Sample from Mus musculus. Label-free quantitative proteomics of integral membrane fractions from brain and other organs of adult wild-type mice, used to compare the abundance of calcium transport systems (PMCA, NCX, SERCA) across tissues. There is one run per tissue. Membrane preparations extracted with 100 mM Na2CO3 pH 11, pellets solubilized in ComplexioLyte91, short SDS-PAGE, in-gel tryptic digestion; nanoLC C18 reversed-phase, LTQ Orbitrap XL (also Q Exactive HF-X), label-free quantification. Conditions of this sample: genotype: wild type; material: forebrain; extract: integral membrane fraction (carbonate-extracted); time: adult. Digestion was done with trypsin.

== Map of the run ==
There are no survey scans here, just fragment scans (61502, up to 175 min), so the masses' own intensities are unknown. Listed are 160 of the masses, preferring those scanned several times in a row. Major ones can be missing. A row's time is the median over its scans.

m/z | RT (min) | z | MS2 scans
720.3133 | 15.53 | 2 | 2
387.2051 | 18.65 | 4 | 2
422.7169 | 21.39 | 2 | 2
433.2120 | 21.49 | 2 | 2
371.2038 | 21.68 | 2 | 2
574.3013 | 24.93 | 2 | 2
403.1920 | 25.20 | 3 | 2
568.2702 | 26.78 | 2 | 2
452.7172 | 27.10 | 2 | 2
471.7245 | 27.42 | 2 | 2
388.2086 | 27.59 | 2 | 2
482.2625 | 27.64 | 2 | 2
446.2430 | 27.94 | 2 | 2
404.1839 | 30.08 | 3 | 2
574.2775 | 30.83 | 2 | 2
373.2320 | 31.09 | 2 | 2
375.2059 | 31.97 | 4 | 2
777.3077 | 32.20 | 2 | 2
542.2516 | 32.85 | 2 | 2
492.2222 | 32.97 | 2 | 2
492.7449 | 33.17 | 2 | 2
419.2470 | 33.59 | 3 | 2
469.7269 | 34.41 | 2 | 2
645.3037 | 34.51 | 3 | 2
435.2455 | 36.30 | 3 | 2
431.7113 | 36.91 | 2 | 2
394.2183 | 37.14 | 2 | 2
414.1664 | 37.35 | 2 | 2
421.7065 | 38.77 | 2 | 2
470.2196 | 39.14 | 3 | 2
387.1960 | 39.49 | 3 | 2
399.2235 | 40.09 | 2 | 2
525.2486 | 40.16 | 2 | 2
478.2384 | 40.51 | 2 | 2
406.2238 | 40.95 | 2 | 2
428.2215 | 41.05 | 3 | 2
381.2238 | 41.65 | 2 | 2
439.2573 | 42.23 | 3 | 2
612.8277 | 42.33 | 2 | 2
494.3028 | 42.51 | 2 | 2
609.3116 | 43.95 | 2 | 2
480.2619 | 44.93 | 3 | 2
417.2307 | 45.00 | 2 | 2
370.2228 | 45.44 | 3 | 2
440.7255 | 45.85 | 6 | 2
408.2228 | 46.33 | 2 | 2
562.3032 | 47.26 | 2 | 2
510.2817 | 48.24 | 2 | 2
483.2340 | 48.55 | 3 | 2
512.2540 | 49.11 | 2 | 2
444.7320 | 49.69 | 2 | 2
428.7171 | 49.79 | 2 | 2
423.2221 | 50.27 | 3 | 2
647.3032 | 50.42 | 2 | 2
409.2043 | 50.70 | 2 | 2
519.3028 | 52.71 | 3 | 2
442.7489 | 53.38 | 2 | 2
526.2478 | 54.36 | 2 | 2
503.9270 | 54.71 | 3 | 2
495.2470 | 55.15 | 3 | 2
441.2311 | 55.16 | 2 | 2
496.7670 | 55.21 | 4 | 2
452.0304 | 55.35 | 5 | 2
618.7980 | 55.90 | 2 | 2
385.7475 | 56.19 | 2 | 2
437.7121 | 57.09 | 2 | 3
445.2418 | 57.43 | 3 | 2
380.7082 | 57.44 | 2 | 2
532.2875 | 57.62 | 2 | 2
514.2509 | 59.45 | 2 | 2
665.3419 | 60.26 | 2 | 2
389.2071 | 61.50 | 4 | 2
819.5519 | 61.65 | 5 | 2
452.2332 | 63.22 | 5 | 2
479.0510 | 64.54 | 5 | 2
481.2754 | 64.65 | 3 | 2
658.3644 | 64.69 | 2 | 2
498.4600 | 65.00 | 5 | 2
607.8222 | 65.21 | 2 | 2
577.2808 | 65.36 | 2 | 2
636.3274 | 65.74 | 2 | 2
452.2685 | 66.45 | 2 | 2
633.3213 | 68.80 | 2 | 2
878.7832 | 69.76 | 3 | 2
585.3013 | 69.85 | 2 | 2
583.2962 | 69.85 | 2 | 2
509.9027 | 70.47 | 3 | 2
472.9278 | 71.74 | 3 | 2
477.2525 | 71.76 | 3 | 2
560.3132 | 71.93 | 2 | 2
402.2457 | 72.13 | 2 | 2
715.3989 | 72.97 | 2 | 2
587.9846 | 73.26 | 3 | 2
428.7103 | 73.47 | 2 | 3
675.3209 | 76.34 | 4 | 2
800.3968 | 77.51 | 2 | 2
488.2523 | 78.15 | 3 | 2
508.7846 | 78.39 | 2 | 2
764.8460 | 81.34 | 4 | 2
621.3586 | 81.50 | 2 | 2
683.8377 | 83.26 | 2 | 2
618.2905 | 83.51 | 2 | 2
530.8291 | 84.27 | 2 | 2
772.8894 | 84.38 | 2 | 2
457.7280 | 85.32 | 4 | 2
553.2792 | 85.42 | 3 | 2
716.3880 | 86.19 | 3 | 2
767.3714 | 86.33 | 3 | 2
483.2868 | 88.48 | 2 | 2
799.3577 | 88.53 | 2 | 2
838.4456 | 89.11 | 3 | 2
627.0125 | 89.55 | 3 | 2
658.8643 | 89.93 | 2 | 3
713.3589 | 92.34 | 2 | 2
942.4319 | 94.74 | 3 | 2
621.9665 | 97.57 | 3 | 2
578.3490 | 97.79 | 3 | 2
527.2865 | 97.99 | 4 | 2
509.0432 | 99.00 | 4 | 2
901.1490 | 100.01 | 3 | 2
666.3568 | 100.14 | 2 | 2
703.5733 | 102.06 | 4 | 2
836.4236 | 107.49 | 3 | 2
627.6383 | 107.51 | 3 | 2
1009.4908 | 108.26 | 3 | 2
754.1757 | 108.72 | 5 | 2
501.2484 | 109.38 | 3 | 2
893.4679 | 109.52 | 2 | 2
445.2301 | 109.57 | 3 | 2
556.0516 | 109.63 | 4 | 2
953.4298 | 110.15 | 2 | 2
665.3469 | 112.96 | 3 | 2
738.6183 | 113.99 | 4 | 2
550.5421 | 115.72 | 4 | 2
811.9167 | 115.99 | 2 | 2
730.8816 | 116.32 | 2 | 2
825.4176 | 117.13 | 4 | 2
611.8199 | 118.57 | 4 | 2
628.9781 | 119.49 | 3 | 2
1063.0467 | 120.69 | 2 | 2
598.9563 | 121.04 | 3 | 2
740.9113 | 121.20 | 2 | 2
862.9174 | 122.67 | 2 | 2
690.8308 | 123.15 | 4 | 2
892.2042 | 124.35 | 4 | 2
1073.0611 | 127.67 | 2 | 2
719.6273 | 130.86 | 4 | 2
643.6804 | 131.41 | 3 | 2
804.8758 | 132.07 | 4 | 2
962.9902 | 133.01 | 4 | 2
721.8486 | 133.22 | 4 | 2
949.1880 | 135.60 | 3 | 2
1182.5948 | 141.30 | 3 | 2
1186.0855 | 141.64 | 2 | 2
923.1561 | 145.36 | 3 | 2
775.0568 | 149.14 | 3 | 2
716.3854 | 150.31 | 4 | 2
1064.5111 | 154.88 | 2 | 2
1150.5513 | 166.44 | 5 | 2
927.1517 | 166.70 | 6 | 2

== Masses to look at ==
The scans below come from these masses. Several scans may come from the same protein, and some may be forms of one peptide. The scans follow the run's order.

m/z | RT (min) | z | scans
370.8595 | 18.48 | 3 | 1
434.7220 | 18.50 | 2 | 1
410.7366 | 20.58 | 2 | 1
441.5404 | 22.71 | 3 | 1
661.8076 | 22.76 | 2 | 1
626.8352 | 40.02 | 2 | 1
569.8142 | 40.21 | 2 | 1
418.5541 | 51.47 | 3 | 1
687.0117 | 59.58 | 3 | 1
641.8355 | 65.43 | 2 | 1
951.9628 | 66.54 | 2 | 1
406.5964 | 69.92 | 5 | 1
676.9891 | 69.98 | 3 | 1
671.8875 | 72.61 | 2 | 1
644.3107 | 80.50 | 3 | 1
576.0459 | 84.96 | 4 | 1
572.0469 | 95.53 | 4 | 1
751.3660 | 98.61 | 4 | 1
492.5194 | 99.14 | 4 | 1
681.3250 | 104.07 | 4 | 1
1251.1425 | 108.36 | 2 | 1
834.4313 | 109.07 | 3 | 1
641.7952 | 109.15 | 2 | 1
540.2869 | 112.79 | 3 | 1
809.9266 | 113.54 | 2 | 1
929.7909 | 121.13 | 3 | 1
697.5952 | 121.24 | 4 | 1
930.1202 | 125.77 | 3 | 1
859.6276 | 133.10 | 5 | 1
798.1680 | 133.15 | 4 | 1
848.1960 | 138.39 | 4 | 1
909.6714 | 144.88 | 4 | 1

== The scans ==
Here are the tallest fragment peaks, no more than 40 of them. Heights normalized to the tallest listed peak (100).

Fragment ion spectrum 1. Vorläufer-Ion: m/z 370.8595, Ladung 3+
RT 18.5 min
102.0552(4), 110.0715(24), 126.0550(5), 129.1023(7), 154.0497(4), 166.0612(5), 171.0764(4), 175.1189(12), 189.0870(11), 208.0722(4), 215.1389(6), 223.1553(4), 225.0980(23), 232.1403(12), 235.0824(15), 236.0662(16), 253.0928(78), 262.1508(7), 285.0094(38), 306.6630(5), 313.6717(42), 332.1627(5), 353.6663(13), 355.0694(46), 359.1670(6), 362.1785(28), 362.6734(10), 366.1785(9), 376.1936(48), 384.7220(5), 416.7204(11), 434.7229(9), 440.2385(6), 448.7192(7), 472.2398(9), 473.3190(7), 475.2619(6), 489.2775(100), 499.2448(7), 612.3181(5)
Proposed sequence: IEGGAAHKDGR, 0.65
Assigned peaks:
  175.12 y1
  232.14 y2
  475.26 y4
  612.32 y5
  306.66 y5^2
  434.72 y9^2
  215.14 a2
  102.06 imm(E)
  110.07 imm(H)

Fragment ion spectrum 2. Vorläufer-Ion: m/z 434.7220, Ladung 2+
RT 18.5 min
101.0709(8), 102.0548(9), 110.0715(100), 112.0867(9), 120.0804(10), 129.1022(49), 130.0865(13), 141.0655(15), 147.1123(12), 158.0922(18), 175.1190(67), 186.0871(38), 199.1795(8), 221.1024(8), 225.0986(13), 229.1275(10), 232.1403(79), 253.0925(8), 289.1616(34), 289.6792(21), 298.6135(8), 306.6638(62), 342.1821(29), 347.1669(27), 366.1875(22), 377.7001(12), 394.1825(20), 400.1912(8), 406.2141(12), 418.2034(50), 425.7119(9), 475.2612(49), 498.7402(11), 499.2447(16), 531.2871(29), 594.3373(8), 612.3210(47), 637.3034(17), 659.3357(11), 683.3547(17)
Proposed sequence: GGAAHKDGR, 0.99
Assigned peaks:
  175.12 y1
  232.14 y2
  347.17 y3
  475.26 y4
  612.32 y5
  306.66 y5^2
  683.35 y6
  342.18 y6^2
  377.70 y7^2
  406.21 y8^2
  186.09 b3
  394.18 b5
  637.30 b7
  229.13 y4-H2O^2
  158.09 a3
  366.19 a5
  110.07 imm(H)
  112.09 imm(R-NH3)

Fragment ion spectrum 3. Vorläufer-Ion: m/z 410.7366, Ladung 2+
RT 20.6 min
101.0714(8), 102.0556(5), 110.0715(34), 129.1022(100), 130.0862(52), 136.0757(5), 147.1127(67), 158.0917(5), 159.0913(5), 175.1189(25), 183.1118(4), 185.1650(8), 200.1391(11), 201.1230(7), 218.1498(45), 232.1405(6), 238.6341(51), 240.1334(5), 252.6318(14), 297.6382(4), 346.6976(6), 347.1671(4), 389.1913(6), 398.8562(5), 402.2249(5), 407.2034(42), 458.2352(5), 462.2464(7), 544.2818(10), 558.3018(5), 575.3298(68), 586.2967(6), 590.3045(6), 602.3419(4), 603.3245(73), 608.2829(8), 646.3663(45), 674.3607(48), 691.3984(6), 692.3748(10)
Proposed sequence: RYSPVAK, 0.98
Assigned peaks:
  147.11 y1
  218.15 y2
  407.20 b3
  252.63 b4^2
  603.32 b5
  674.36 b6
  129.10 y1-H2O
  130.09 y1-NH3
  200.14 y2-H2O
  201.12 y2-NH3
  389.19 b3-H2O
  586.30 b5-NH3
  575.33 a5
  646.37 a6
  402.22 parent-NH3^2
  136.08 imm(Y)

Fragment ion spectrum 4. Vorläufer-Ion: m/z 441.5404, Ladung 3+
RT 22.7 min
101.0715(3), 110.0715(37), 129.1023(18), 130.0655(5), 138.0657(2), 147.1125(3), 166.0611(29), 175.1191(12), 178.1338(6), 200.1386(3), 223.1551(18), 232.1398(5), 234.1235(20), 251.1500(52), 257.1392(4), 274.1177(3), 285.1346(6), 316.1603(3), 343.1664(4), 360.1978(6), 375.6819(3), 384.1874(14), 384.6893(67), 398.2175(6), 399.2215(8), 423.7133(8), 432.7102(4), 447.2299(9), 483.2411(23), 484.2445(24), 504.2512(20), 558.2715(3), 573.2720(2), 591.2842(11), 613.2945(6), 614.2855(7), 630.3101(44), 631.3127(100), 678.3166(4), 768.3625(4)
Proposed sequence: AKDWGSSSGSQGR, 0.99
Assigned peaks:
  175.12 y1
  232.14 y2
  360.20 y3
  447.23 y4
  504.25 y5
  591.28 y6
  678.32 y7
  200.14 b2
  558.27 b5
  573.27 y6-H2O
  101.07 imm(Q)

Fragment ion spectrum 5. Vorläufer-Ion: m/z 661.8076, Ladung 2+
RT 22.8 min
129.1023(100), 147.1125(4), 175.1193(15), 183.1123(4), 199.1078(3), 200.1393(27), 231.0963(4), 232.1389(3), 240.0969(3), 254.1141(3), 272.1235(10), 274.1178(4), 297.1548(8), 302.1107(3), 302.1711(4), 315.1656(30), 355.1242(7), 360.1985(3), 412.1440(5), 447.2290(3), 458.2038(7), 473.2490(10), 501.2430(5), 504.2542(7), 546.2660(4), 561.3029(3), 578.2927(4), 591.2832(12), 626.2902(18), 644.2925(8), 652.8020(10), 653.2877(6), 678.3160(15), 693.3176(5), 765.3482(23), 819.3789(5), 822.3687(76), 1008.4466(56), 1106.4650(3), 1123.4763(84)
Same neutral mass as scan 4, at another charge and at about the same time. The peaks in common include that scan's b2, y1, y2, y3, y4, y5, y6 and y7.
Proposed sequence: AKDWGSSSGSQGR, 0.99
Assigned peaks:
  175.12 y1
  232.14 y2
  360.20 y3
  447.23 y4
  504.25 y5
  591.28 y6
  678.32 y7
  765.35 y8
  822.37 y9
  1008.45 y10
  1123.48 y11
  626.29 y12^2
  200.14 b2
  315.17 b3
  501.24 b4
  183.11 b2-NH3
  297.15 b3-H2O
  473.25 a4
  652.80 parent-H2O^2
  653.29 parent-NH3^2
  274.12 int. DW-CO
  302.11 int. DW

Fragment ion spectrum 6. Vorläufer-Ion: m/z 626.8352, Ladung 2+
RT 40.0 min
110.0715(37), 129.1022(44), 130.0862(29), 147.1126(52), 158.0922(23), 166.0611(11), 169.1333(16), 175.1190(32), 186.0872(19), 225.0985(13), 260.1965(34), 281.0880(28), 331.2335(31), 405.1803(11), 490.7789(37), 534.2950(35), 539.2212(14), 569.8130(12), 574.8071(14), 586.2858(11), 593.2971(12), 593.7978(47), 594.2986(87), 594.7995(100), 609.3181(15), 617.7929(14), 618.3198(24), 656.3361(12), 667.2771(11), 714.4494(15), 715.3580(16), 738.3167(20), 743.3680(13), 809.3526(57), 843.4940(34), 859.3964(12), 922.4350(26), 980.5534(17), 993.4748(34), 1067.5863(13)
Proposed sequence: NASHEQAAIALK, 0.99
Assigned peaks:
  147.11 y1
  260.20 y2
  331.23 y3
  714.45 y7
  843.49 y8
  980.55 y9
  490.78 y9^2
  1067.59 y10
  534.30 y10^2
  569.81 y11^2
  186.09 b2
  539.22 b5
  667.28 b6
  738.32 b7
  809.35 b8
  405.18 b8^2
  922.44 b9
  993.47 b10
  129.10 y1-H2O
  130.09 y1-NH3
  158.09 a2
  618.32 parent-NH3^2
  225.10 int. SH
  110.07 imm(H)

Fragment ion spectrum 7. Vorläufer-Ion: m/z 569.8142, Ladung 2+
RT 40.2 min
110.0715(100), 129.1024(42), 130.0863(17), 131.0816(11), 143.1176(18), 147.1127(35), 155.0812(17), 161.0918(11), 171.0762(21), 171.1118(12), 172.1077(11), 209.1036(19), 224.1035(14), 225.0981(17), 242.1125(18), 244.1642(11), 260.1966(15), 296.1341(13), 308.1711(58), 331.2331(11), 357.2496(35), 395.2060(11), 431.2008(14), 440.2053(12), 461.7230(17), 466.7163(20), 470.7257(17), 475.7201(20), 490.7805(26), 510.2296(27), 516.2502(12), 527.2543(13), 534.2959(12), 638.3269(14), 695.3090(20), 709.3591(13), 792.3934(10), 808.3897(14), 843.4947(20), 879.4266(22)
Compared with scan 6, the neutral mass is about 114.04 Da lighter. The peaks in common include that scan's y1, y2, y3, y8, y9^2 and y10^2. Moved by the same mass: that scan's b8 to 695.31 (b7 here), b9 to 808.39 (b8 here), b10 to 879.43 (b9 here).
Proposed sequence: ASHEQAAIALK, 0.99
Assigned peaks:
  147.11 y1
  260.20 y2
  331.23 y3
  843.49 y8
  490.78 y9^2
  534.30 y10^2
  296.13 b3
  695.31 b7
  808.39 b8
  879.43 b9
  129.10 y1-H2O
  130.09 y1-NH3
  131.08 a2
  110.07 imm(H)

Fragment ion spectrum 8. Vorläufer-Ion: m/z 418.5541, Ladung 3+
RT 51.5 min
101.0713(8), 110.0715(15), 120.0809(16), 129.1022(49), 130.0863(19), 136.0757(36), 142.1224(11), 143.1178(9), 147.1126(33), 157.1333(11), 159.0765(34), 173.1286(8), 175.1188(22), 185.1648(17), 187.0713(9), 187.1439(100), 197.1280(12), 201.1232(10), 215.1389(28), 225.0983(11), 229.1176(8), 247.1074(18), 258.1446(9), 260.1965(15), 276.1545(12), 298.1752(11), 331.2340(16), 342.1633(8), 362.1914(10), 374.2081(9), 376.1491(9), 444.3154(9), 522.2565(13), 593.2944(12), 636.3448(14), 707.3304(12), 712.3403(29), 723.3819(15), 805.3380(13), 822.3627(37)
Against scan 6, the neutral mass is about 0.98 Da heavier. The peaks in common include that scan's y1, y2 and y3. Shifted by that mass: scan 6's b2 to 187.07.
Proposed sequence: N(+0.98)ASHEQAAIALK, 0.85
Assigned peaks:
  147.11 y1
  260.20 y2
  331.23 y3
  444.32 y4
  187.07 b2
  129.10 y1-H2O
  130.09 y1-NH3
  159.08 a2
  101.07 imm(Q)
  110.07 imm(H)

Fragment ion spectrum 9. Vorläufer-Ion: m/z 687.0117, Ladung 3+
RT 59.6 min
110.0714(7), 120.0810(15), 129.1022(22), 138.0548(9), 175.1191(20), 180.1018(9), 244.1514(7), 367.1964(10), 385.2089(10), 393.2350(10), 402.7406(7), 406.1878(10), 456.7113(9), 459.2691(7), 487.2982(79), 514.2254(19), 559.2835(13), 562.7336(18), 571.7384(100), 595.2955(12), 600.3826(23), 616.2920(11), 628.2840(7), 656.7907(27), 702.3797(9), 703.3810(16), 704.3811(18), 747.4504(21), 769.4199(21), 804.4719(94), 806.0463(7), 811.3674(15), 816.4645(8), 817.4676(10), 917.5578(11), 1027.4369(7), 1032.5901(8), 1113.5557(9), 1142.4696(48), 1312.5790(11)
Proposed sequence: RVHSDSETDDIGFIPSKR, 0.99
Assigned peaks:
  175.12 y1
  487.30 y4
  244.15 y4^2
  600.38 y5
  747.45 y6
  804.47 y7
  402.74 y7^2
  917.56 y8
  1032.59 y9
  393.24 b3
  595.30 b5
  811.37 b7
  406.19 b7^2
  456.71 b8^2
  1027.44 b9
  514.23 b9^2
  1142.47 b10
  571.74 b10^2
  628.28 b11^2
  1312.58 b12
  656.79 b12^2
  120.08 b2-NH3^2
  562.73 b10-H2O^2
  110.07 imm(H)

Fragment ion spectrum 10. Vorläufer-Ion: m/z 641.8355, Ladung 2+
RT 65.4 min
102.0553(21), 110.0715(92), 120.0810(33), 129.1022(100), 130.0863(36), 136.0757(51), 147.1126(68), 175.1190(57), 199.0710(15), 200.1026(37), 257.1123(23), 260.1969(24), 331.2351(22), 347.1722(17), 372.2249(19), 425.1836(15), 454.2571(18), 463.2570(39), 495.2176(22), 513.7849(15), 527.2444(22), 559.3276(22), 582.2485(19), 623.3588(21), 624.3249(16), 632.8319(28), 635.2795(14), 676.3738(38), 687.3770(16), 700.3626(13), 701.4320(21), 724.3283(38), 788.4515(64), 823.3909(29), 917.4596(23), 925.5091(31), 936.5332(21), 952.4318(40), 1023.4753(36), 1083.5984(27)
Proposed sequence: (+27.99)-EVTHSAAVEALK, 0.85
Assigned peaks:
  147.11 y1
  260.20 y2
  331.24 y3
  701.43 y7
  788.45 y8
  925.51 y9
  463.26 y9^2
  513.78 y10^2
  257.11 b2
  495.22 b4
  582.25 b5
  724.33 b7
  823.39 b8
  952.43 b9
  1023.48 b10
  129.10 y1-H2O
  130.09 y1-NH3
  454.26 y9-H2O^2
  635.28 b6-H2O
  632.83 parent-H2O^2
  102.06 imm(E)
  110.07 imm(H)

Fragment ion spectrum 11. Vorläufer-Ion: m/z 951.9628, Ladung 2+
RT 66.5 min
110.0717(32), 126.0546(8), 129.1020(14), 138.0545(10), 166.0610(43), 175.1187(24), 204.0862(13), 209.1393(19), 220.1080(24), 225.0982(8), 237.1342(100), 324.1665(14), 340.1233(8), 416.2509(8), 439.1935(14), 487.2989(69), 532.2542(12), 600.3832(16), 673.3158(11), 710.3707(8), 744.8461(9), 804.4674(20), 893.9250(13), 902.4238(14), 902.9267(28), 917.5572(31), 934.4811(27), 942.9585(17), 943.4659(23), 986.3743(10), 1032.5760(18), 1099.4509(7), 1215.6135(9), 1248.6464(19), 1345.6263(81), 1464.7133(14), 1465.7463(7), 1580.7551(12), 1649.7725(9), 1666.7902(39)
Against scan 9, the neutral mass is about 156.10 Da lighter. Shared peaks include scan 9's y1, y4, y5, y7, y8 and y9. Moved by the same mass: that scan's b3 to 237.13 (b2 here), b5 to 439.19 (b4 here), b10 to 986.37 (b9 here).
Proposed sequence: VHSDSETDDIGFIPSKR, 0.99
Assigned peaks:
  175.12 y1
  487.30 y4
  600.38 y5
  804.47 y7
  917.56 y8
  1032.58 y9
  1248.65 y11
  1464.71 y13
  1666.79 y15
  902.42 y16^2
  237.13 b2
  324.17 b3
  439.19 b4
  986.37 b9
  1099.45 b10
  1649.77 y15-NH3
  893.93 y16-NH3^2
  209.14 a2
  942.96 parent-H2O^2
  225.10 int. HS
  340.12 int. HSD
  110.07 imm(H)
  902.93 y16^2 isotope
  943.47 parent-H2O^2 isotope

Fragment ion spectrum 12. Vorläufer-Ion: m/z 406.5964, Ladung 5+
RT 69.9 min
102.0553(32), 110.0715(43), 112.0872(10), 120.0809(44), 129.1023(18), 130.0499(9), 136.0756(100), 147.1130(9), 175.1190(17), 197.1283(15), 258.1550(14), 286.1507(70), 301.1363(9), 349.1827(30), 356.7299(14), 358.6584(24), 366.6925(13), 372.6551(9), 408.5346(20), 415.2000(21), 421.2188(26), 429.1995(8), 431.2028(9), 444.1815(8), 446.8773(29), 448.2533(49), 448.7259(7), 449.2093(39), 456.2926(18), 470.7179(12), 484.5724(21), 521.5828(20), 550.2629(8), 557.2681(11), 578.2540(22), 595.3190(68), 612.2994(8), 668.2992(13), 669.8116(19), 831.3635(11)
Proposed sequence: REYEIDGRDYHFVSSR, 0.99
Assigned peaks:
  175.12 y1
  349.18 y3
  448.25 y4
  595.32 y5
  366.69 y6^2
  612.30 y10^2
  408.53 y10^3
  669.81 y11^2
  446.88 y11^3
  484.57 y12^3
  286.15 b2
  449.21 b3
  578.25 b4
  431.20 b3-H2O
  258.16 a2
  421.22 a3
  550.26 a4
  444.18 int. DGRD
  102.06 imm(E)
  110.07 imm(H)
  112.09 imm(R-NH3)
  120.08 imm(F)
  136.08 imm(Y)

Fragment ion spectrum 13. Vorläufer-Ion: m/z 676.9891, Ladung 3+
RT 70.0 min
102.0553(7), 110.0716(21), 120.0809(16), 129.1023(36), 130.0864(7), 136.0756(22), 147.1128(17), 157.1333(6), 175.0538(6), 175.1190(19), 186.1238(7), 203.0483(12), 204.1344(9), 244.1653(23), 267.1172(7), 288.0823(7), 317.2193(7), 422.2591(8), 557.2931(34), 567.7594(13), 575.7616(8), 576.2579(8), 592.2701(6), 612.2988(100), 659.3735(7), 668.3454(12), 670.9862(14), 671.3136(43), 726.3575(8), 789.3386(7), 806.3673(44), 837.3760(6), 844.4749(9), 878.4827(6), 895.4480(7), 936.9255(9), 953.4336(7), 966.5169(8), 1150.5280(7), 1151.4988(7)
Proposed sequence: REYEIDGRDYHFVSSR, 0.90
Assigned peaks:
  175.12 y1
  895.45 y7
  612.30 y10^2
  726.36 y12^2
  936.93 y15^2
  806.37 b6
  567.76 b9^2
  789.34 b6-NH3
  670.99 parent-H2O^3
  671.31 parent-NH3^3
  102.06 imm(E)
  110.07 imm(H)
  120.08 imm(F)
  136.08 imm(Y)

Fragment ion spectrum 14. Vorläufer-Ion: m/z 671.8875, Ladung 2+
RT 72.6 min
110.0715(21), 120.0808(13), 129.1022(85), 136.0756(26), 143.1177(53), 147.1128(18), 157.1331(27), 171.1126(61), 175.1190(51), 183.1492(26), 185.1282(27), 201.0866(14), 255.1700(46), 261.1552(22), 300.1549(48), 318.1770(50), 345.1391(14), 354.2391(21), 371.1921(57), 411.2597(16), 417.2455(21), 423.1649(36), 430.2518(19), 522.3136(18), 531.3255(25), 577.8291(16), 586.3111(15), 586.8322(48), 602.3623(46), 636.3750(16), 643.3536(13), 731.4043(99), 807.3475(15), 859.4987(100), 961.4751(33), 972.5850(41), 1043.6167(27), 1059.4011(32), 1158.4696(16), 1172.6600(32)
Proposed sequence: AVEALKEAGSIVR, 0.99
Assigned peaks:
  175.12 y1
  531.33 y5
  602.36 y6
  731.40 y7
  859.50 y8
  430.25 y8^2
  972.59 y9
  1043.62 y10
  522.31 y10^2
  1172.66 y11
  586.83 y11^2
  636.38 y12^2
  171.11 b2
  300.15 b3
  371.19 b4
  577.83 y11-H2O^2
  143.12 a2
  157.13 int. AL-CO
  185.13 int. AL
  201.09 int. EA
  345.14 int. EAGS

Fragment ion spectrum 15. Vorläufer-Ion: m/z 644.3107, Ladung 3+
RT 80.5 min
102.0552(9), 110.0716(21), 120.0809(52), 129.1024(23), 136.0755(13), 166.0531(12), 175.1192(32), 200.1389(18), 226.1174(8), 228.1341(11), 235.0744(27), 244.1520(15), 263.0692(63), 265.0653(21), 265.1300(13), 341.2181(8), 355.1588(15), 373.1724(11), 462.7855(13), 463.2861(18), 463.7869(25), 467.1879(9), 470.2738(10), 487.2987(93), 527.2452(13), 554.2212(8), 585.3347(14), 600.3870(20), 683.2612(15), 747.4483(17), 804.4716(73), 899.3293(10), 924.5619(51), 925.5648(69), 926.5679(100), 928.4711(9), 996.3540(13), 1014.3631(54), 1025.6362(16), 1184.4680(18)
Compared with scan 11, this peptide measures about 28.00 Da heavier. Shared peaks include that scan's y1, y4, y5 and y7. Shifted by that mass: that scan's b2 to 265.13, b4 to 467.19, b9 to 1014.36.
Proposed sequence: (+27.99)-VHSDSETDDIGFIPSKR, 0.85
Assigned peaks:
  175.12 y1
  487.30 y4
  244.15 y4^2
  600.39 y5
  747.45 y6
  804.47 y7
  265.13 b2
  467.19 b4
  554.22 b5
  683.26 b6
  899.33 b8
  1014.36 b9
  1184.47 b11
  470.27 y4-NH3
  996.35 b9-H2O
  102.06 imm(E)
  110.07 imm(H)
  120.08 imm(F)

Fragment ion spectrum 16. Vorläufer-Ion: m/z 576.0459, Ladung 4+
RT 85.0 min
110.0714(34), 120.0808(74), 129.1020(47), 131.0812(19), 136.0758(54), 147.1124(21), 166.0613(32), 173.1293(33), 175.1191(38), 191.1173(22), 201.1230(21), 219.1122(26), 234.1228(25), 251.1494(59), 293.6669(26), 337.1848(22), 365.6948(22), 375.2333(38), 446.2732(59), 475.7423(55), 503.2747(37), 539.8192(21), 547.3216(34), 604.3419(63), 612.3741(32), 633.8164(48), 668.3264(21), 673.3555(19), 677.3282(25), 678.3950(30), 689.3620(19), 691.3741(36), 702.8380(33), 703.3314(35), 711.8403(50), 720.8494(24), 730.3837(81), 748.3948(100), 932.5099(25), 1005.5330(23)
Proposed sequence: IHDLREQLM(+15.99)NSSLGSGTASLR, 0.99
Assigned peaks:
  175.12 y1
  375.23 y3
  446.27 y4
  547.32 y5
  604.34 y6
  691.37 y7
  748.39 y8
  251.15 b2
  1005.53 b8
  503.27 b8^2
  633.82 b10^2
  677.33 b11^2
  720.85 b12^2
  293.67 y6-H2O^2
  673.36 y7-H2O
  337.18 y7-H2O^2
  730.38 y8-H2O
  365.69 y8-H2O^2
  668.33 b11-H2O^2
  711.84 b12-H2O^2
  173.13 int. SL-CO
  201.12 int. SL
  110.07 imm(H)

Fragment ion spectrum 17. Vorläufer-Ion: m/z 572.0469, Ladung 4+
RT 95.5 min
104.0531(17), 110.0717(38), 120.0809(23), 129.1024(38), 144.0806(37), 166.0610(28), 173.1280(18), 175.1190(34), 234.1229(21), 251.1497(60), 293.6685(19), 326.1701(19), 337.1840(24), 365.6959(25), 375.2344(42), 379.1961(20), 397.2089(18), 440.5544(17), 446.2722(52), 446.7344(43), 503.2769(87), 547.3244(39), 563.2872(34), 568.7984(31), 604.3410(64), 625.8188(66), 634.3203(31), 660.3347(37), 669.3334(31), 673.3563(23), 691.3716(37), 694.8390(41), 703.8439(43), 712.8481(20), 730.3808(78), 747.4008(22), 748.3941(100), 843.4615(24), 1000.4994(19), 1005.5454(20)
Against scan 16, this peptide measures about 16.00 Da lighter. Shared peaks include that scan's b8^2, y1, y3, y4, y5, y6, y7 and y8. Shifted by that mass, divided by the ion's charge: scan 16's b10^2 to 625.82, b11^2 to 669.33, b12^2 to 712.85.
Proposed sequence: IHDLREQLMNSSLGSGTASLR, 0.99
Assigned peaks:
  175.12 y1
  375.23 y3
  446.27 y4
  547.32 y5
  604.34 y6
  691.37 y7
  748.39 y8
  251.15 b2
  446.73 b7^2
  1005.55 b8
  503.28 b8^2
  568.80 b9^2
  625.82 b10^2
  669.33 b11^2
  712.85 b12^2
  293.67 y6-H2O^2
  673.36 y7-H2O
  337.18 y7-H2O^2
  730.38 y8-H2O
  365.70 y8-H2O^2
  843.46 y9-H2O
  660.33 b11-H2O^2
  703.84 b12-H2O^2
  104.05 imm(M)
  110.07 imm(H)

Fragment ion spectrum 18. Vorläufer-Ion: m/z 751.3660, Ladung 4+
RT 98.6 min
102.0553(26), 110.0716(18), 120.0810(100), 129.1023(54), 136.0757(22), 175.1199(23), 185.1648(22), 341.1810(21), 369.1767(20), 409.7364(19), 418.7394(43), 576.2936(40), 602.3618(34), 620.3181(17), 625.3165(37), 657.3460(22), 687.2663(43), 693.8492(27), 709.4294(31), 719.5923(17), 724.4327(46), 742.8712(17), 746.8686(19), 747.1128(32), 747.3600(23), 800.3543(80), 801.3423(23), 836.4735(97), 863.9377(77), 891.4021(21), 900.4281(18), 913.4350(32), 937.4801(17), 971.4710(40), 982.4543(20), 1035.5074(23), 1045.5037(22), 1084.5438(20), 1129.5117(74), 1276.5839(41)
Proposed sequence: DRANDDLLSEFPDKFGSC(+57.02)VPHTTRPK, 0.90
Assigned peaks:
  602.36 y5
  836.47 y7
  418.74 y7^2
  620.32 y11^2
  693.85 y12^2
  863.94 y15^2
  576.29 y15^3
  937.48 y16^2
  625.32 y16^3
  1045.50 y18^2
  687.27 b6
  800.35 b7
  913.44 b8
  1129.51 b10
  1276.58 b11
  129.10 y1-H2O
  409.74 y7-H2O^2
  982.45 b9-H2O
  746.87 parent-H2O^4
  747.11 parent-NH3^4
  341.18 int. PDK
  102.06 imm(E)
  110.07 imm(H)
  120.08 imm(F)
  747.36 parent-NH3^4 isotope

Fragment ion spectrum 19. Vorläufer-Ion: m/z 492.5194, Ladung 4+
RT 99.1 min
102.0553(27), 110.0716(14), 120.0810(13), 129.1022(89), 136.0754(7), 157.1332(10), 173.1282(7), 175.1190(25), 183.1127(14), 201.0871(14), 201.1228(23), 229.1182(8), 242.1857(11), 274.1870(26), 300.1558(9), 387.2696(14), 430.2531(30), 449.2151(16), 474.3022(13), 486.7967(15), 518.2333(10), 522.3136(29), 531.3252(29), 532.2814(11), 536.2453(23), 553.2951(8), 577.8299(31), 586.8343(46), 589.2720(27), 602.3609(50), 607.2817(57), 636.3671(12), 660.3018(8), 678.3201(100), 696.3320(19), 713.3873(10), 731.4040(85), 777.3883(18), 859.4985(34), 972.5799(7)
Relative to scan 14, the neutral mass is about 624.29 Da heavier. Shared peaks include that scan's y6, y7, y8, y8^2, y9, y10^2, y11^2 and y12^2.
Proposed sequence: EVTHSAAVEALKEAGSIVR, 0.99
Assigned peaks:
  175.12 y1
  274.19 y2
  387.27 y3
  474.30 y4
  531.33 y5
  602.36 y6
  731.40 y7
  859.50 y8
  430.25 y8^2
  972.58 y9
  486.80 y9^2
  522.31 y10^2
  586.83 y11^2
  636.37 y12^2
  229.12 b2
  696.33 b7
  713.39 y7-H2O
  577.83 y11-H2O^2
  449.22 b4-H2O
  536.25 b5-H2O
  607.28 b6-H2O
  678.32 b7-H2O
  777.39 b8-H2O
  102.06 a1
  201.12 a2
  201.09 int. EA
  242.19 int. LK
  300.16 int. AVE
  110.07 imm(H)

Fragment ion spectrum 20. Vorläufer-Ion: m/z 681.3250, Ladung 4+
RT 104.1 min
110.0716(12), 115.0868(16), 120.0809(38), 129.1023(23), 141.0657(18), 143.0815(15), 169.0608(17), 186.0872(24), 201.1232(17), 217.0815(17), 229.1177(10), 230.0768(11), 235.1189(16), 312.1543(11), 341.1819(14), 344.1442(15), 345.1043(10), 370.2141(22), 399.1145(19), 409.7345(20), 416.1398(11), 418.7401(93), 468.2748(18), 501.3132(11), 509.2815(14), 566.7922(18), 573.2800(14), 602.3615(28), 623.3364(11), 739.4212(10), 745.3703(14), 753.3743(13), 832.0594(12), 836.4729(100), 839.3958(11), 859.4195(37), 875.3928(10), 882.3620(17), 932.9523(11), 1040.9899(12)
Proposed sequence: ANDDLLSEFPDKFGSC(+47.98)VPHTTRPK, 0.35
Assigned peaks:
  501.31 y4
  602.36 y5
  739.42 y6
  370.21 y6^2
  836.47 y7
  418.74 y7^2
  468.27 y8^2
  753.37 y13^2
  859.42 y15^2
  573.28 y15^3
  932.95 y16^2
  1040.99 y18^2
  186.09 b2
  416.14 b4
  129.10 y1-H2O
  409.73 y7-H2O^2
  169.06 b2-NH3
  399.11 b4-NH3
  201.12 int. LS
  217.08 int. SE
  229.12 int. DL
  230.08 int. ND
  235.12 int. PH
  341.18 int. PDK
  344.14 int. DDL
  345.10 int. NDD
  110.07 imm(H)
  120.08 imm(F)

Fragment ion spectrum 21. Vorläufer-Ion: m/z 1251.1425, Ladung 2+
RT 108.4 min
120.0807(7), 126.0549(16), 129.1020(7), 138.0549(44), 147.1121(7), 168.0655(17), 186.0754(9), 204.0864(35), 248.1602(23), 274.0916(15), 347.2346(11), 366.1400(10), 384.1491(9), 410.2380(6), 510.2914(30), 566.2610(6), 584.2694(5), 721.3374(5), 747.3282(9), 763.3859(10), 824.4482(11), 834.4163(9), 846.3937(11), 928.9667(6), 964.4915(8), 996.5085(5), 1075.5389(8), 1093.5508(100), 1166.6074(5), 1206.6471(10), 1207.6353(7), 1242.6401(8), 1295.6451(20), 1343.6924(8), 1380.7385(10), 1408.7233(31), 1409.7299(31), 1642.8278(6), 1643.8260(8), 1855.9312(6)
Proposed sequence: GLGFSIAGGVGNQHIPGDNSIYVTK, 0.90
Assigned peaks:
  147.11 y1
  248.16 y2
  347.23 y3
  510.29 y4
  824.45 y7
  996.51 y9
  1093.55 y10
  1206.65 y11
  1343.69 y12
  1642.83 y15
  1855.93 y18
  1295.65 b14
  1408.72 b15
  129.10 y1-H2O
  1075.54 y10-H2O
  1380.74 a15
  1242.64 parent-NH3^2
  384.15 int. PGDN
  584.27 int. PGDNSI
  120.08 imm(F)
  1409.73 b15 isotope
  1643.83 y15 isotope

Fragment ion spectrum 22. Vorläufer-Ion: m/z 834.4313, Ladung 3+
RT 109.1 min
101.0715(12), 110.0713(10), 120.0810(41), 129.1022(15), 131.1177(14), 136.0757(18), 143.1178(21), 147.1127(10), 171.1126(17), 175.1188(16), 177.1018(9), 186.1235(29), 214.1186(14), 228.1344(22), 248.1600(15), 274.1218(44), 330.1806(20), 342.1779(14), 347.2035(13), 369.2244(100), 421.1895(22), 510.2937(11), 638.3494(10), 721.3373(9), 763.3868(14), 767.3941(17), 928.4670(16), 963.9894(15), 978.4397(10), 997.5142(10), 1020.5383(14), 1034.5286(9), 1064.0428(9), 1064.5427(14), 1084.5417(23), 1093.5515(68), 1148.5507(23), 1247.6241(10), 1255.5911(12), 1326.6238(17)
The same neutral mass as scan 21, at another charge. Shared peaks include that scan's y1, y2, y4 and y10.
Proposed sequence: GLGFSIAGGVGNQHIPGDNSIYVTK, 0.90
Assigned peaks:
  147.11 y1
  248.16 y2
  510.29 y4
  1093.55 y10
  928.47 y18^2
  963.99 y19^2
  1064.04 y21^2
  171.11 b2
  228.13 b3
  129.10 y1-H2O
  143.12 a2
  101.07 imm(Q)
  110.07 imm(H)
  120.08 imm(F)
  136.08 imm(Y)
  1064.54 y21^2 isotope
Apparently also in the isolation window: NVQAEEMVEFSSGLK (2+, m/z 834.40): b2 214.12, b3 342.18, y6 638.35, y7 767.39, y11 1255.59, y12 1326.62

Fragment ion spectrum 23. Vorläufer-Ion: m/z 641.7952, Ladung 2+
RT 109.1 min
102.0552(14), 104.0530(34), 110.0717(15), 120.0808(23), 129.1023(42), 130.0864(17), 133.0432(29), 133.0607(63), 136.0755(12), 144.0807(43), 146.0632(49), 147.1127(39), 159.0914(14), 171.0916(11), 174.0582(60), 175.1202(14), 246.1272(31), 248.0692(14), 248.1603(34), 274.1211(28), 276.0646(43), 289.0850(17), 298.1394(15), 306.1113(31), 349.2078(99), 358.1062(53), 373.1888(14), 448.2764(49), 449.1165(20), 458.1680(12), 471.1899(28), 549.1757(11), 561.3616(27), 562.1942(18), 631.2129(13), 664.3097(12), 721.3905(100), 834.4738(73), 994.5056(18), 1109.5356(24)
Proposed sequence: (+42.01)-MDC(+57.02)LC(+57.02)IVTTK, 0.99
Assigned peaks:
  147.11 y1
  248.16 y2
  349.21 y3
  448.28 y4
  561.36 y5
  721.39 y6
  834.47 y7
  994.51 y8
  1109.54 y9
  174.06 b1
  289.09 b2
  449.12 b3
  562.19 b4
  129.10 y1-H2O
  130.09 y1-NH3
  146.06 a1
  246.13 int. C(+57.02)L-CO
  248.07 int. DC(+57.02)-CO
  274.12 int. C(+57.02)L
  276.06 int. DC(+57.02)
  373.19 int. C(+57.02)IV
  549.18 int. DC(+57.02)LC(+57.02)
  104.05 imm(M)
  133.04 imm(C(cam))

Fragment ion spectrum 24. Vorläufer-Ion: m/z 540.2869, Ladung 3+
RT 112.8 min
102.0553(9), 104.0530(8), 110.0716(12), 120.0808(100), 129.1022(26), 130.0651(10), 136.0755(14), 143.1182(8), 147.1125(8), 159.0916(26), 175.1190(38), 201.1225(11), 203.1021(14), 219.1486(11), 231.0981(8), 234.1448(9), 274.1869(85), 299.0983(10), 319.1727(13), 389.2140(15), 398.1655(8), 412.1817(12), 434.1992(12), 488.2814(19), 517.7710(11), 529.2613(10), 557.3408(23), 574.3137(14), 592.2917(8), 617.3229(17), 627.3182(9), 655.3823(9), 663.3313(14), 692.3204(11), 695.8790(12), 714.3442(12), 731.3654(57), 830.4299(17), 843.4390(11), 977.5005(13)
Proposed sequence: VNDSILFVNEVDVR, 0.99
Assigned peaks:
  175.12 y1
  274.19 y2
  389.21 y3
  488.28 y4
  617.32 y5
  731.37 y6
  830.43 y7
  977.50 y8
  529.26 b5
  714.34 y6-NH3
  398.17 b4-H2O
  201.12 int. SI
  102.06 imm(E)
  120.08 imm(F)

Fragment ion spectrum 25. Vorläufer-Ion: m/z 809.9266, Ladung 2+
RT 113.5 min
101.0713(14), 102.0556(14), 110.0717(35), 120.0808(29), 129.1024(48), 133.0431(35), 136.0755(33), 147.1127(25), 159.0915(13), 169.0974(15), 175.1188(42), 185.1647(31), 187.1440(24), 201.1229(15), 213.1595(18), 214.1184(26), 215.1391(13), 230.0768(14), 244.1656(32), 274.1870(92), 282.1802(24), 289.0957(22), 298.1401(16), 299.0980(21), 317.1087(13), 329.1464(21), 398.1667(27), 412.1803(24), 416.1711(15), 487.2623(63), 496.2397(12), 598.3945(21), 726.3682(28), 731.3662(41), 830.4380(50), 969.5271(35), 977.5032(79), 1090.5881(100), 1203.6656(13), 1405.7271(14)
The same neutral mass as scan 24, in a different charge state. Shared peaks include scan 24's y1, y2, y6, y7 and y8.
Proposed sequence: VNDSILFVNEVDVR, 0.99
Assigned peaks:
  175.12 y1
  274.19 y2
  731.37 y6
  830.44 y7
  977.50 y8
  1090.59 y9
  1203.67 y10
  1405.73 y12
  214.12 b2
  329.15 b3
  398.17 b4-H2O
  201.12 int. SI
  230.08 int. ND
  299.10 int. NDS-H2O
  317.11 int. NDS
  102.06 imm(E)
  120.08 imm(F)

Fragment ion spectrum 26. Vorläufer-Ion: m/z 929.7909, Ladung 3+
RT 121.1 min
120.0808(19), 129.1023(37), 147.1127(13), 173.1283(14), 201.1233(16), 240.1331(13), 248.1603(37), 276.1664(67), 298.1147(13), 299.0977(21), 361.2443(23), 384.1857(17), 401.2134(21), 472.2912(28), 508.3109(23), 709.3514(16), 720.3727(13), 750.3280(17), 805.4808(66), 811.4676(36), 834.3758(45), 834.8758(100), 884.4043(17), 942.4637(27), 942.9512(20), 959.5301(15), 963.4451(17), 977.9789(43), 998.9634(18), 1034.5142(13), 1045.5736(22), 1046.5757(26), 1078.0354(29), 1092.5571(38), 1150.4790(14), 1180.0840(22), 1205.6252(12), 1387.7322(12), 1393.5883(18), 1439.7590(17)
Proposed sequence: GNSGLGFSIAGGTDNPHIGDDPSIFITK, 0.90
Assigned peaks:
  147.11 y1
  248.16 y2
  361.24 y3
  508.31 y4
  805.48 y7
  1092.56 y10
  1439.76 y13
  720.37 y13^2
  942.46 y18^2
  977.98 y19^2
  1034.51 y20^2
  1078.04 y21^2
  1180.08 y23^2
  129.10 y1-H2O
  298.11 b4-H2O
  299.10 b4-NH3
  173.13 int. SI-CO
  201.12 int. SI
  120.08 imm(F)

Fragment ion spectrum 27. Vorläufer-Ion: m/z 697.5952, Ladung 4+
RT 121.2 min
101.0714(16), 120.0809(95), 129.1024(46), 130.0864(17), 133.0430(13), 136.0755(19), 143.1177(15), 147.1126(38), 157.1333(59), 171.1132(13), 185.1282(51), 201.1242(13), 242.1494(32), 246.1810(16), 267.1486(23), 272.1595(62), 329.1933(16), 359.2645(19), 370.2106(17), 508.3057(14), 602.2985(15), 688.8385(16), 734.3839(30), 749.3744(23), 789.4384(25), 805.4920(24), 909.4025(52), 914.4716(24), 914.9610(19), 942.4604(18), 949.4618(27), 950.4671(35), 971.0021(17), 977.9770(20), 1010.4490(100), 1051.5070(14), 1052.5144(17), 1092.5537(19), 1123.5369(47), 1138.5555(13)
Same neutral mass as scan 26, in a different charge state and at about the same time. Recurring here: that scan's y1, y4, y10, y18^2 and y19^2.
Proposed sequence: GNSGLGFSIAGGTDNPHIGDDPSIFITK, 0.60
Assigned peaks:
  147.11 y1
  508.31 y4
  1092.55 y10
  942.46 y18^2
  977.98 y19^2
  129.10 y1-H2O
  130.09 y1-NH3
  242.15 int. IAG
  272.16 int. SIA
  120.08 imm(F)

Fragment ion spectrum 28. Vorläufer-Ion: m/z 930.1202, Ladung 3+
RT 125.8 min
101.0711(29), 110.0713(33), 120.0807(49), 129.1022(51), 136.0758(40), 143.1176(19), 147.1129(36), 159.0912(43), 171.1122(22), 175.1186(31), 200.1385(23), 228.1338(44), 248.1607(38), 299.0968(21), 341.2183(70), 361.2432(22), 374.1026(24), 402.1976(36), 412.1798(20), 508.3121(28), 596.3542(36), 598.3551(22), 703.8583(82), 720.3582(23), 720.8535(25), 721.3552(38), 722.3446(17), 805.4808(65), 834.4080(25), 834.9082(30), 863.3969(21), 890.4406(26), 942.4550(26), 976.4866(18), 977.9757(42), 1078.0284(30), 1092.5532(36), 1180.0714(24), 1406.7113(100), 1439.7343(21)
Compared with scan 26, the neutral mass is about 0.99 Da heavier. The peaks in common include that scan's y4, y7, y10, y13, y18^2, y19^2, y21^2 and y23^2.
Proposed sequence: GN(+0.98)SGLGFSIAGGTDNPHIGDDPSIFITK, 0.85
Assigned peaks:
  147.11 y1
  248.16 y2
  361.24 y3
  508.31 y4
  805.48 y7
  1092.55 y10
  1439.73 y13
  834.91 y15^2
  942.46 y18^2
  977.98 y19^2
  1078.03 y21^2
  1180.07 y23^2
  834.41 b9
  129.10 y1-H2O
  299.10 b4-H2O
  412.18 b5-H2O
  228.13 int. GLG
  110.07 imm(H)
  120.08 imm(F)

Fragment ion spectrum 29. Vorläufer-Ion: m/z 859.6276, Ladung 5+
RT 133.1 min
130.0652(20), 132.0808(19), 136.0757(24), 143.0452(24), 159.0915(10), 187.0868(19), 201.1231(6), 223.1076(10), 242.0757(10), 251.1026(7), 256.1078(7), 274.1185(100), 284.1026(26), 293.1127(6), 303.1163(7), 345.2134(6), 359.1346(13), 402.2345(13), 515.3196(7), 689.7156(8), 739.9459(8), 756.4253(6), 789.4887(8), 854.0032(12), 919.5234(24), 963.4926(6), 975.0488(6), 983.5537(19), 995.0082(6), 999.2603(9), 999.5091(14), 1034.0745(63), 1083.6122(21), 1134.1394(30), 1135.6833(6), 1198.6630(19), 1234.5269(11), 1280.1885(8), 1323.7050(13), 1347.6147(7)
Proposed sequence: DWGSSSGSQGREDSVLSYETVTQMEVHYARPIIILGPTK, 0.90
Assigned peaks:
  345.21 y3
  402.23 y4
  515.32 y5
  739.95 y13^2
  789.49 y14^2
  854.00 y15^2
  919.52 y16^2
  983.55 y17^2
  1034.07 y18^2
  689.72 y18^3
  1083.61 y19^2
  1134.14 y20^2
  756.43 y20^3
  1198.66 y21^2
  1280.19 y22^2
  1323.71 y23^2
  359.13 b3
  975.05 y17-NH3^2
  284.10 b2-H2O
  274.12 a2
  201.12 int. LS
  223.11 int. SY-CO
  251.10 int. SY
  293.11 int. YE
  136.08 imm(Y)
  159.09 imm(W)

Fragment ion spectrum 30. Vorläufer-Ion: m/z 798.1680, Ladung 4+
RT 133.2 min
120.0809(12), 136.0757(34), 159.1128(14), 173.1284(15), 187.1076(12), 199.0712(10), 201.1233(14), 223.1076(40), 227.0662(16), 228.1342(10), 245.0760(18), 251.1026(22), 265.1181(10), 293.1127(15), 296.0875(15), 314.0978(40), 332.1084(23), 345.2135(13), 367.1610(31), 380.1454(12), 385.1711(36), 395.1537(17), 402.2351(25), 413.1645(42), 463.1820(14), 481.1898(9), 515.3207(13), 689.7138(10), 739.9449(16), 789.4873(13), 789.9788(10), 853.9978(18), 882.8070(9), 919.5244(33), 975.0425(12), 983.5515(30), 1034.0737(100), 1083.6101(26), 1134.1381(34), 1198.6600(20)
Relative to scan 29, the neutral mass is about 1104.46 Da lighter. Shared peaks include scan 29's y15^2, y16^2, y17^2, y18^2, y18^3, y19^2, y20^2 and y21^2.
Proposed sequence: EDSVLSYETVTQMEVHYARPIIILGPTK, 0.99
Assigned peaks:
  345.21 y3
  402.24 y4
  515.32 y5
  739.94 y13^2
  789.49 y14^2
  854.00 y15^2
  919.52 y16^2
  983.55 y17^2
  1034.07 y18^2
  689.71 y18^3
  1083.61 y19^2
  1134.14 y20^2
  1198.66 y21^2
  882.81 y23^3
  245.08 b2
  332.11 b3
  975.04 y17-NH3^2
  227.07 b2-H2O
  314.10 b3-H2O
  413.16 b4-H2O
  159.11 int. SV-CO
  173.13 int. LS-CO
  187.11 int. SV
  201.12 int. LS
  223.11 int. SY-CO
  251.10 int. SY
  265.12 int. YE-CO
  293.11 int. YE
  380.15 int. SYE
  481.19 int. SYET
  136.08 imm(Y)

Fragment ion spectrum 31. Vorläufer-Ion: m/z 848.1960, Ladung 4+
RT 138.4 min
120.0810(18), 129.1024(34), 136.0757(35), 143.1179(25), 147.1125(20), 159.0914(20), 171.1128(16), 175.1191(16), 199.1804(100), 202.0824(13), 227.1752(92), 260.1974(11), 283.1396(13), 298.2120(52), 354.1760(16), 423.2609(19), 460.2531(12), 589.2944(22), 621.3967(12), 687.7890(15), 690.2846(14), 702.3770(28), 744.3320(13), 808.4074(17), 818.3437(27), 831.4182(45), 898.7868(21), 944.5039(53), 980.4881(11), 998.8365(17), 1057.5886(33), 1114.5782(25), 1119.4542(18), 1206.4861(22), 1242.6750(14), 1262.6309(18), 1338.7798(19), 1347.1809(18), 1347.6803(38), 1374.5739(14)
Proposed sequence: ILAVNSVGLEDVMHEDAVAALKNTYDVVYLK, 0.90
Assigned peaks:
  147.11 y1
  260.20 y2
  423.26 y3
  621.40 y5
  1114.58 y9
  1242.68 y10
  1347.18 y24^2
  227.18 b2
  298.21 b3
  129.10 y1-H2O
  199.18 a2
  136.08 imm(Y)
  1347.68 y24^2 isotope

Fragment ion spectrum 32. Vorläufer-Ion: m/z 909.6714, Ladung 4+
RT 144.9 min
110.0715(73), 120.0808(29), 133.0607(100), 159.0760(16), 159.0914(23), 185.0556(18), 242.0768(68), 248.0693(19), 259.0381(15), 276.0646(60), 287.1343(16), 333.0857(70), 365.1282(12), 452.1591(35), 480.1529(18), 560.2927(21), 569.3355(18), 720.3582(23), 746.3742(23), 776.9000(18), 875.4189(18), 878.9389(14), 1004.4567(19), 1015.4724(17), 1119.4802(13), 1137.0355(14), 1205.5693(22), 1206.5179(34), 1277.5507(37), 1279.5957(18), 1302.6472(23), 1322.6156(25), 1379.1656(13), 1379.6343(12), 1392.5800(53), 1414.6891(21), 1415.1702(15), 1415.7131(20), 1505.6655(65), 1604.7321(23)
Proposed sequence: DC(+57.02)GFLSQALSFHFGDVLHVIDASDEEWWQAR, 0.99
Assigned peaks:
  560.29 y4
  746.37 y5
  875.42 y6
  1004.46 y7
  1119.48 y8
  1206.52 y9
  1277.55 y10
  1392.58 y11
  1505.67 y12
  1604.73 y13
  1137.04 y19^2
  1205.57 y20^2
  1322.62 y22^2
  1379.17 y23^2
  1414.69 y24^2
  276.06 b2
  333.09 b3
  480.15 b4
  248.07 a2
  452.16 a4
  159.08 int. AS
  287.13 int. SQA
  365.13 int. C(+57.02)GF
  110.07 imm(H)
  120.08 imm(F)
  159.09 imm(W)

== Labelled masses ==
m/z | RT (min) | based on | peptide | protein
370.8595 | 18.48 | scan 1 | IEGGAAHKDGR (uncertain) | Dlg4, if the peptide is right
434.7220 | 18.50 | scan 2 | GGAAHKDGR | Dlg4
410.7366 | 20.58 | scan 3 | RYSPVAK | Dlg4
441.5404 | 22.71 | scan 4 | AKDWGSSSGSQGR | Dlg4
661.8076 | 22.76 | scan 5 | AKDWGSSSGSQGR | Dlg4
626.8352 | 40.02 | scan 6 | NASHEQAAIALK | Dlg4
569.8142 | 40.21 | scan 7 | ASHEQAAIALK | Dlg4
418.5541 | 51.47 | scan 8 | N(+0.98)ASHEQAAIALK | Dlg4
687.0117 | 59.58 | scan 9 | RVHSDSETDDIGFIPSKR | Dlg4
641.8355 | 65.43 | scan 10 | (+27.99)-EVTHSAAVEALK | Dlg4
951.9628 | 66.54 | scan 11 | VHSDSETDDIGFIPSKR | Dlg4
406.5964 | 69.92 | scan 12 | REYEIDGRDYHFVSSR | Dlg4
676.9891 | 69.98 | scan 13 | REYEIDGRDYHFVSSR | Dlg4
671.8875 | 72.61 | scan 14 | AVEALKEAGSIVR | Dlg4 (or a close relative)
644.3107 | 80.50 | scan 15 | (+27.99)-VHSDSETDDIGFIPSKR | Dlg4
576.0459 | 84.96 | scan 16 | IHDLREQLM(+15.99)NSSLGSGTASLR | Dlg4
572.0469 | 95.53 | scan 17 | IHDLREQLMNSSLGSGTASLR | Dlg4
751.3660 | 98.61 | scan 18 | DRANDDLLSEFPDKFGSC(+57.02)VPHTTRPK | Dlg4
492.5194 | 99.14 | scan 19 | EVTHSAAVEALKEAGSIVR | Dlg4
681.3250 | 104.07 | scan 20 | ANDDLLSEFPDKFGSC(+47.98)VPHTTRPK (only a guess) | Dlg4, if the peptide is right
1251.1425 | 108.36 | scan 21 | GLGFSIAGGVGNQHIPGDNSIYVTK | Dlg4 (or a close relative)
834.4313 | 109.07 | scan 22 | GLGFSIAGGVGNQHIPGDNSIYVTK | Dlg4 (or a close relative)
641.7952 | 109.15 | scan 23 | (+42.01)-MDC(+57.02)LC(+57.02)IVTTK | Dlg4
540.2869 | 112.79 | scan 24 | VNDSILFVNEVDVR | Dlg4
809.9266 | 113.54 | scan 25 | VNDSILFVNEVDVR | Dlg4
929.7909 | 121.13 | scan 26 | GNSGLGFSIAGGTDNPHIGDDPSIFITK | Dlg4
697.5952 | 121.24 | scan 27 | GNSGLGFSIAGGTDNPHIGDDPSIFITK (uncertain) | Dlg4, if the peptide is right
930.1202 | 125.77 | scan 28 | GN(+0.98)SGLGFSIAGGTDNPHIGDDPSIFITK | Dlg4
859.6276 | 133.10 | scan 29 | DWGSSSGSQGREDSVLSYETVTQMEVHYARPIIILGPTK | Dlg4
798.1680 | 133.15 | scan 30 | EDSVLSYETVTQMEVHYARPIIILGPTK | Dlg4
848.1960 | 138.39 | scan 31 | ILAVNSVGLEDVMHEDAVAALKNTYDVVYLK | Dlg4
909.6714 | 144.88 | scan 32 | DC(+57.02)GFLSQALSFHFGDVLHVIDASDEEWWQAR | Dlg4

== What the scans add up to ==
- Scans 2, 3, 4, 5, 6, 7, 8, 9, 10, 11, 12, 13, 14, 15, 16, 17, 18, 19, 21, 22, 23, 24, 25, 26, 28, 29, 30, 31 and 32: 21 peptides of Disks large homolog 4 (Dlg4, Q62108). These scans cover residues 1-10, 71-98, 113-145, 169-193, 197-205, 212-242, 293-299, 369-380, 404-424, 444-492 and 504-586 of its 724 residues. 2 of the peptides could also come from a close relative. Scans 1, 20 and 27 may belong here too.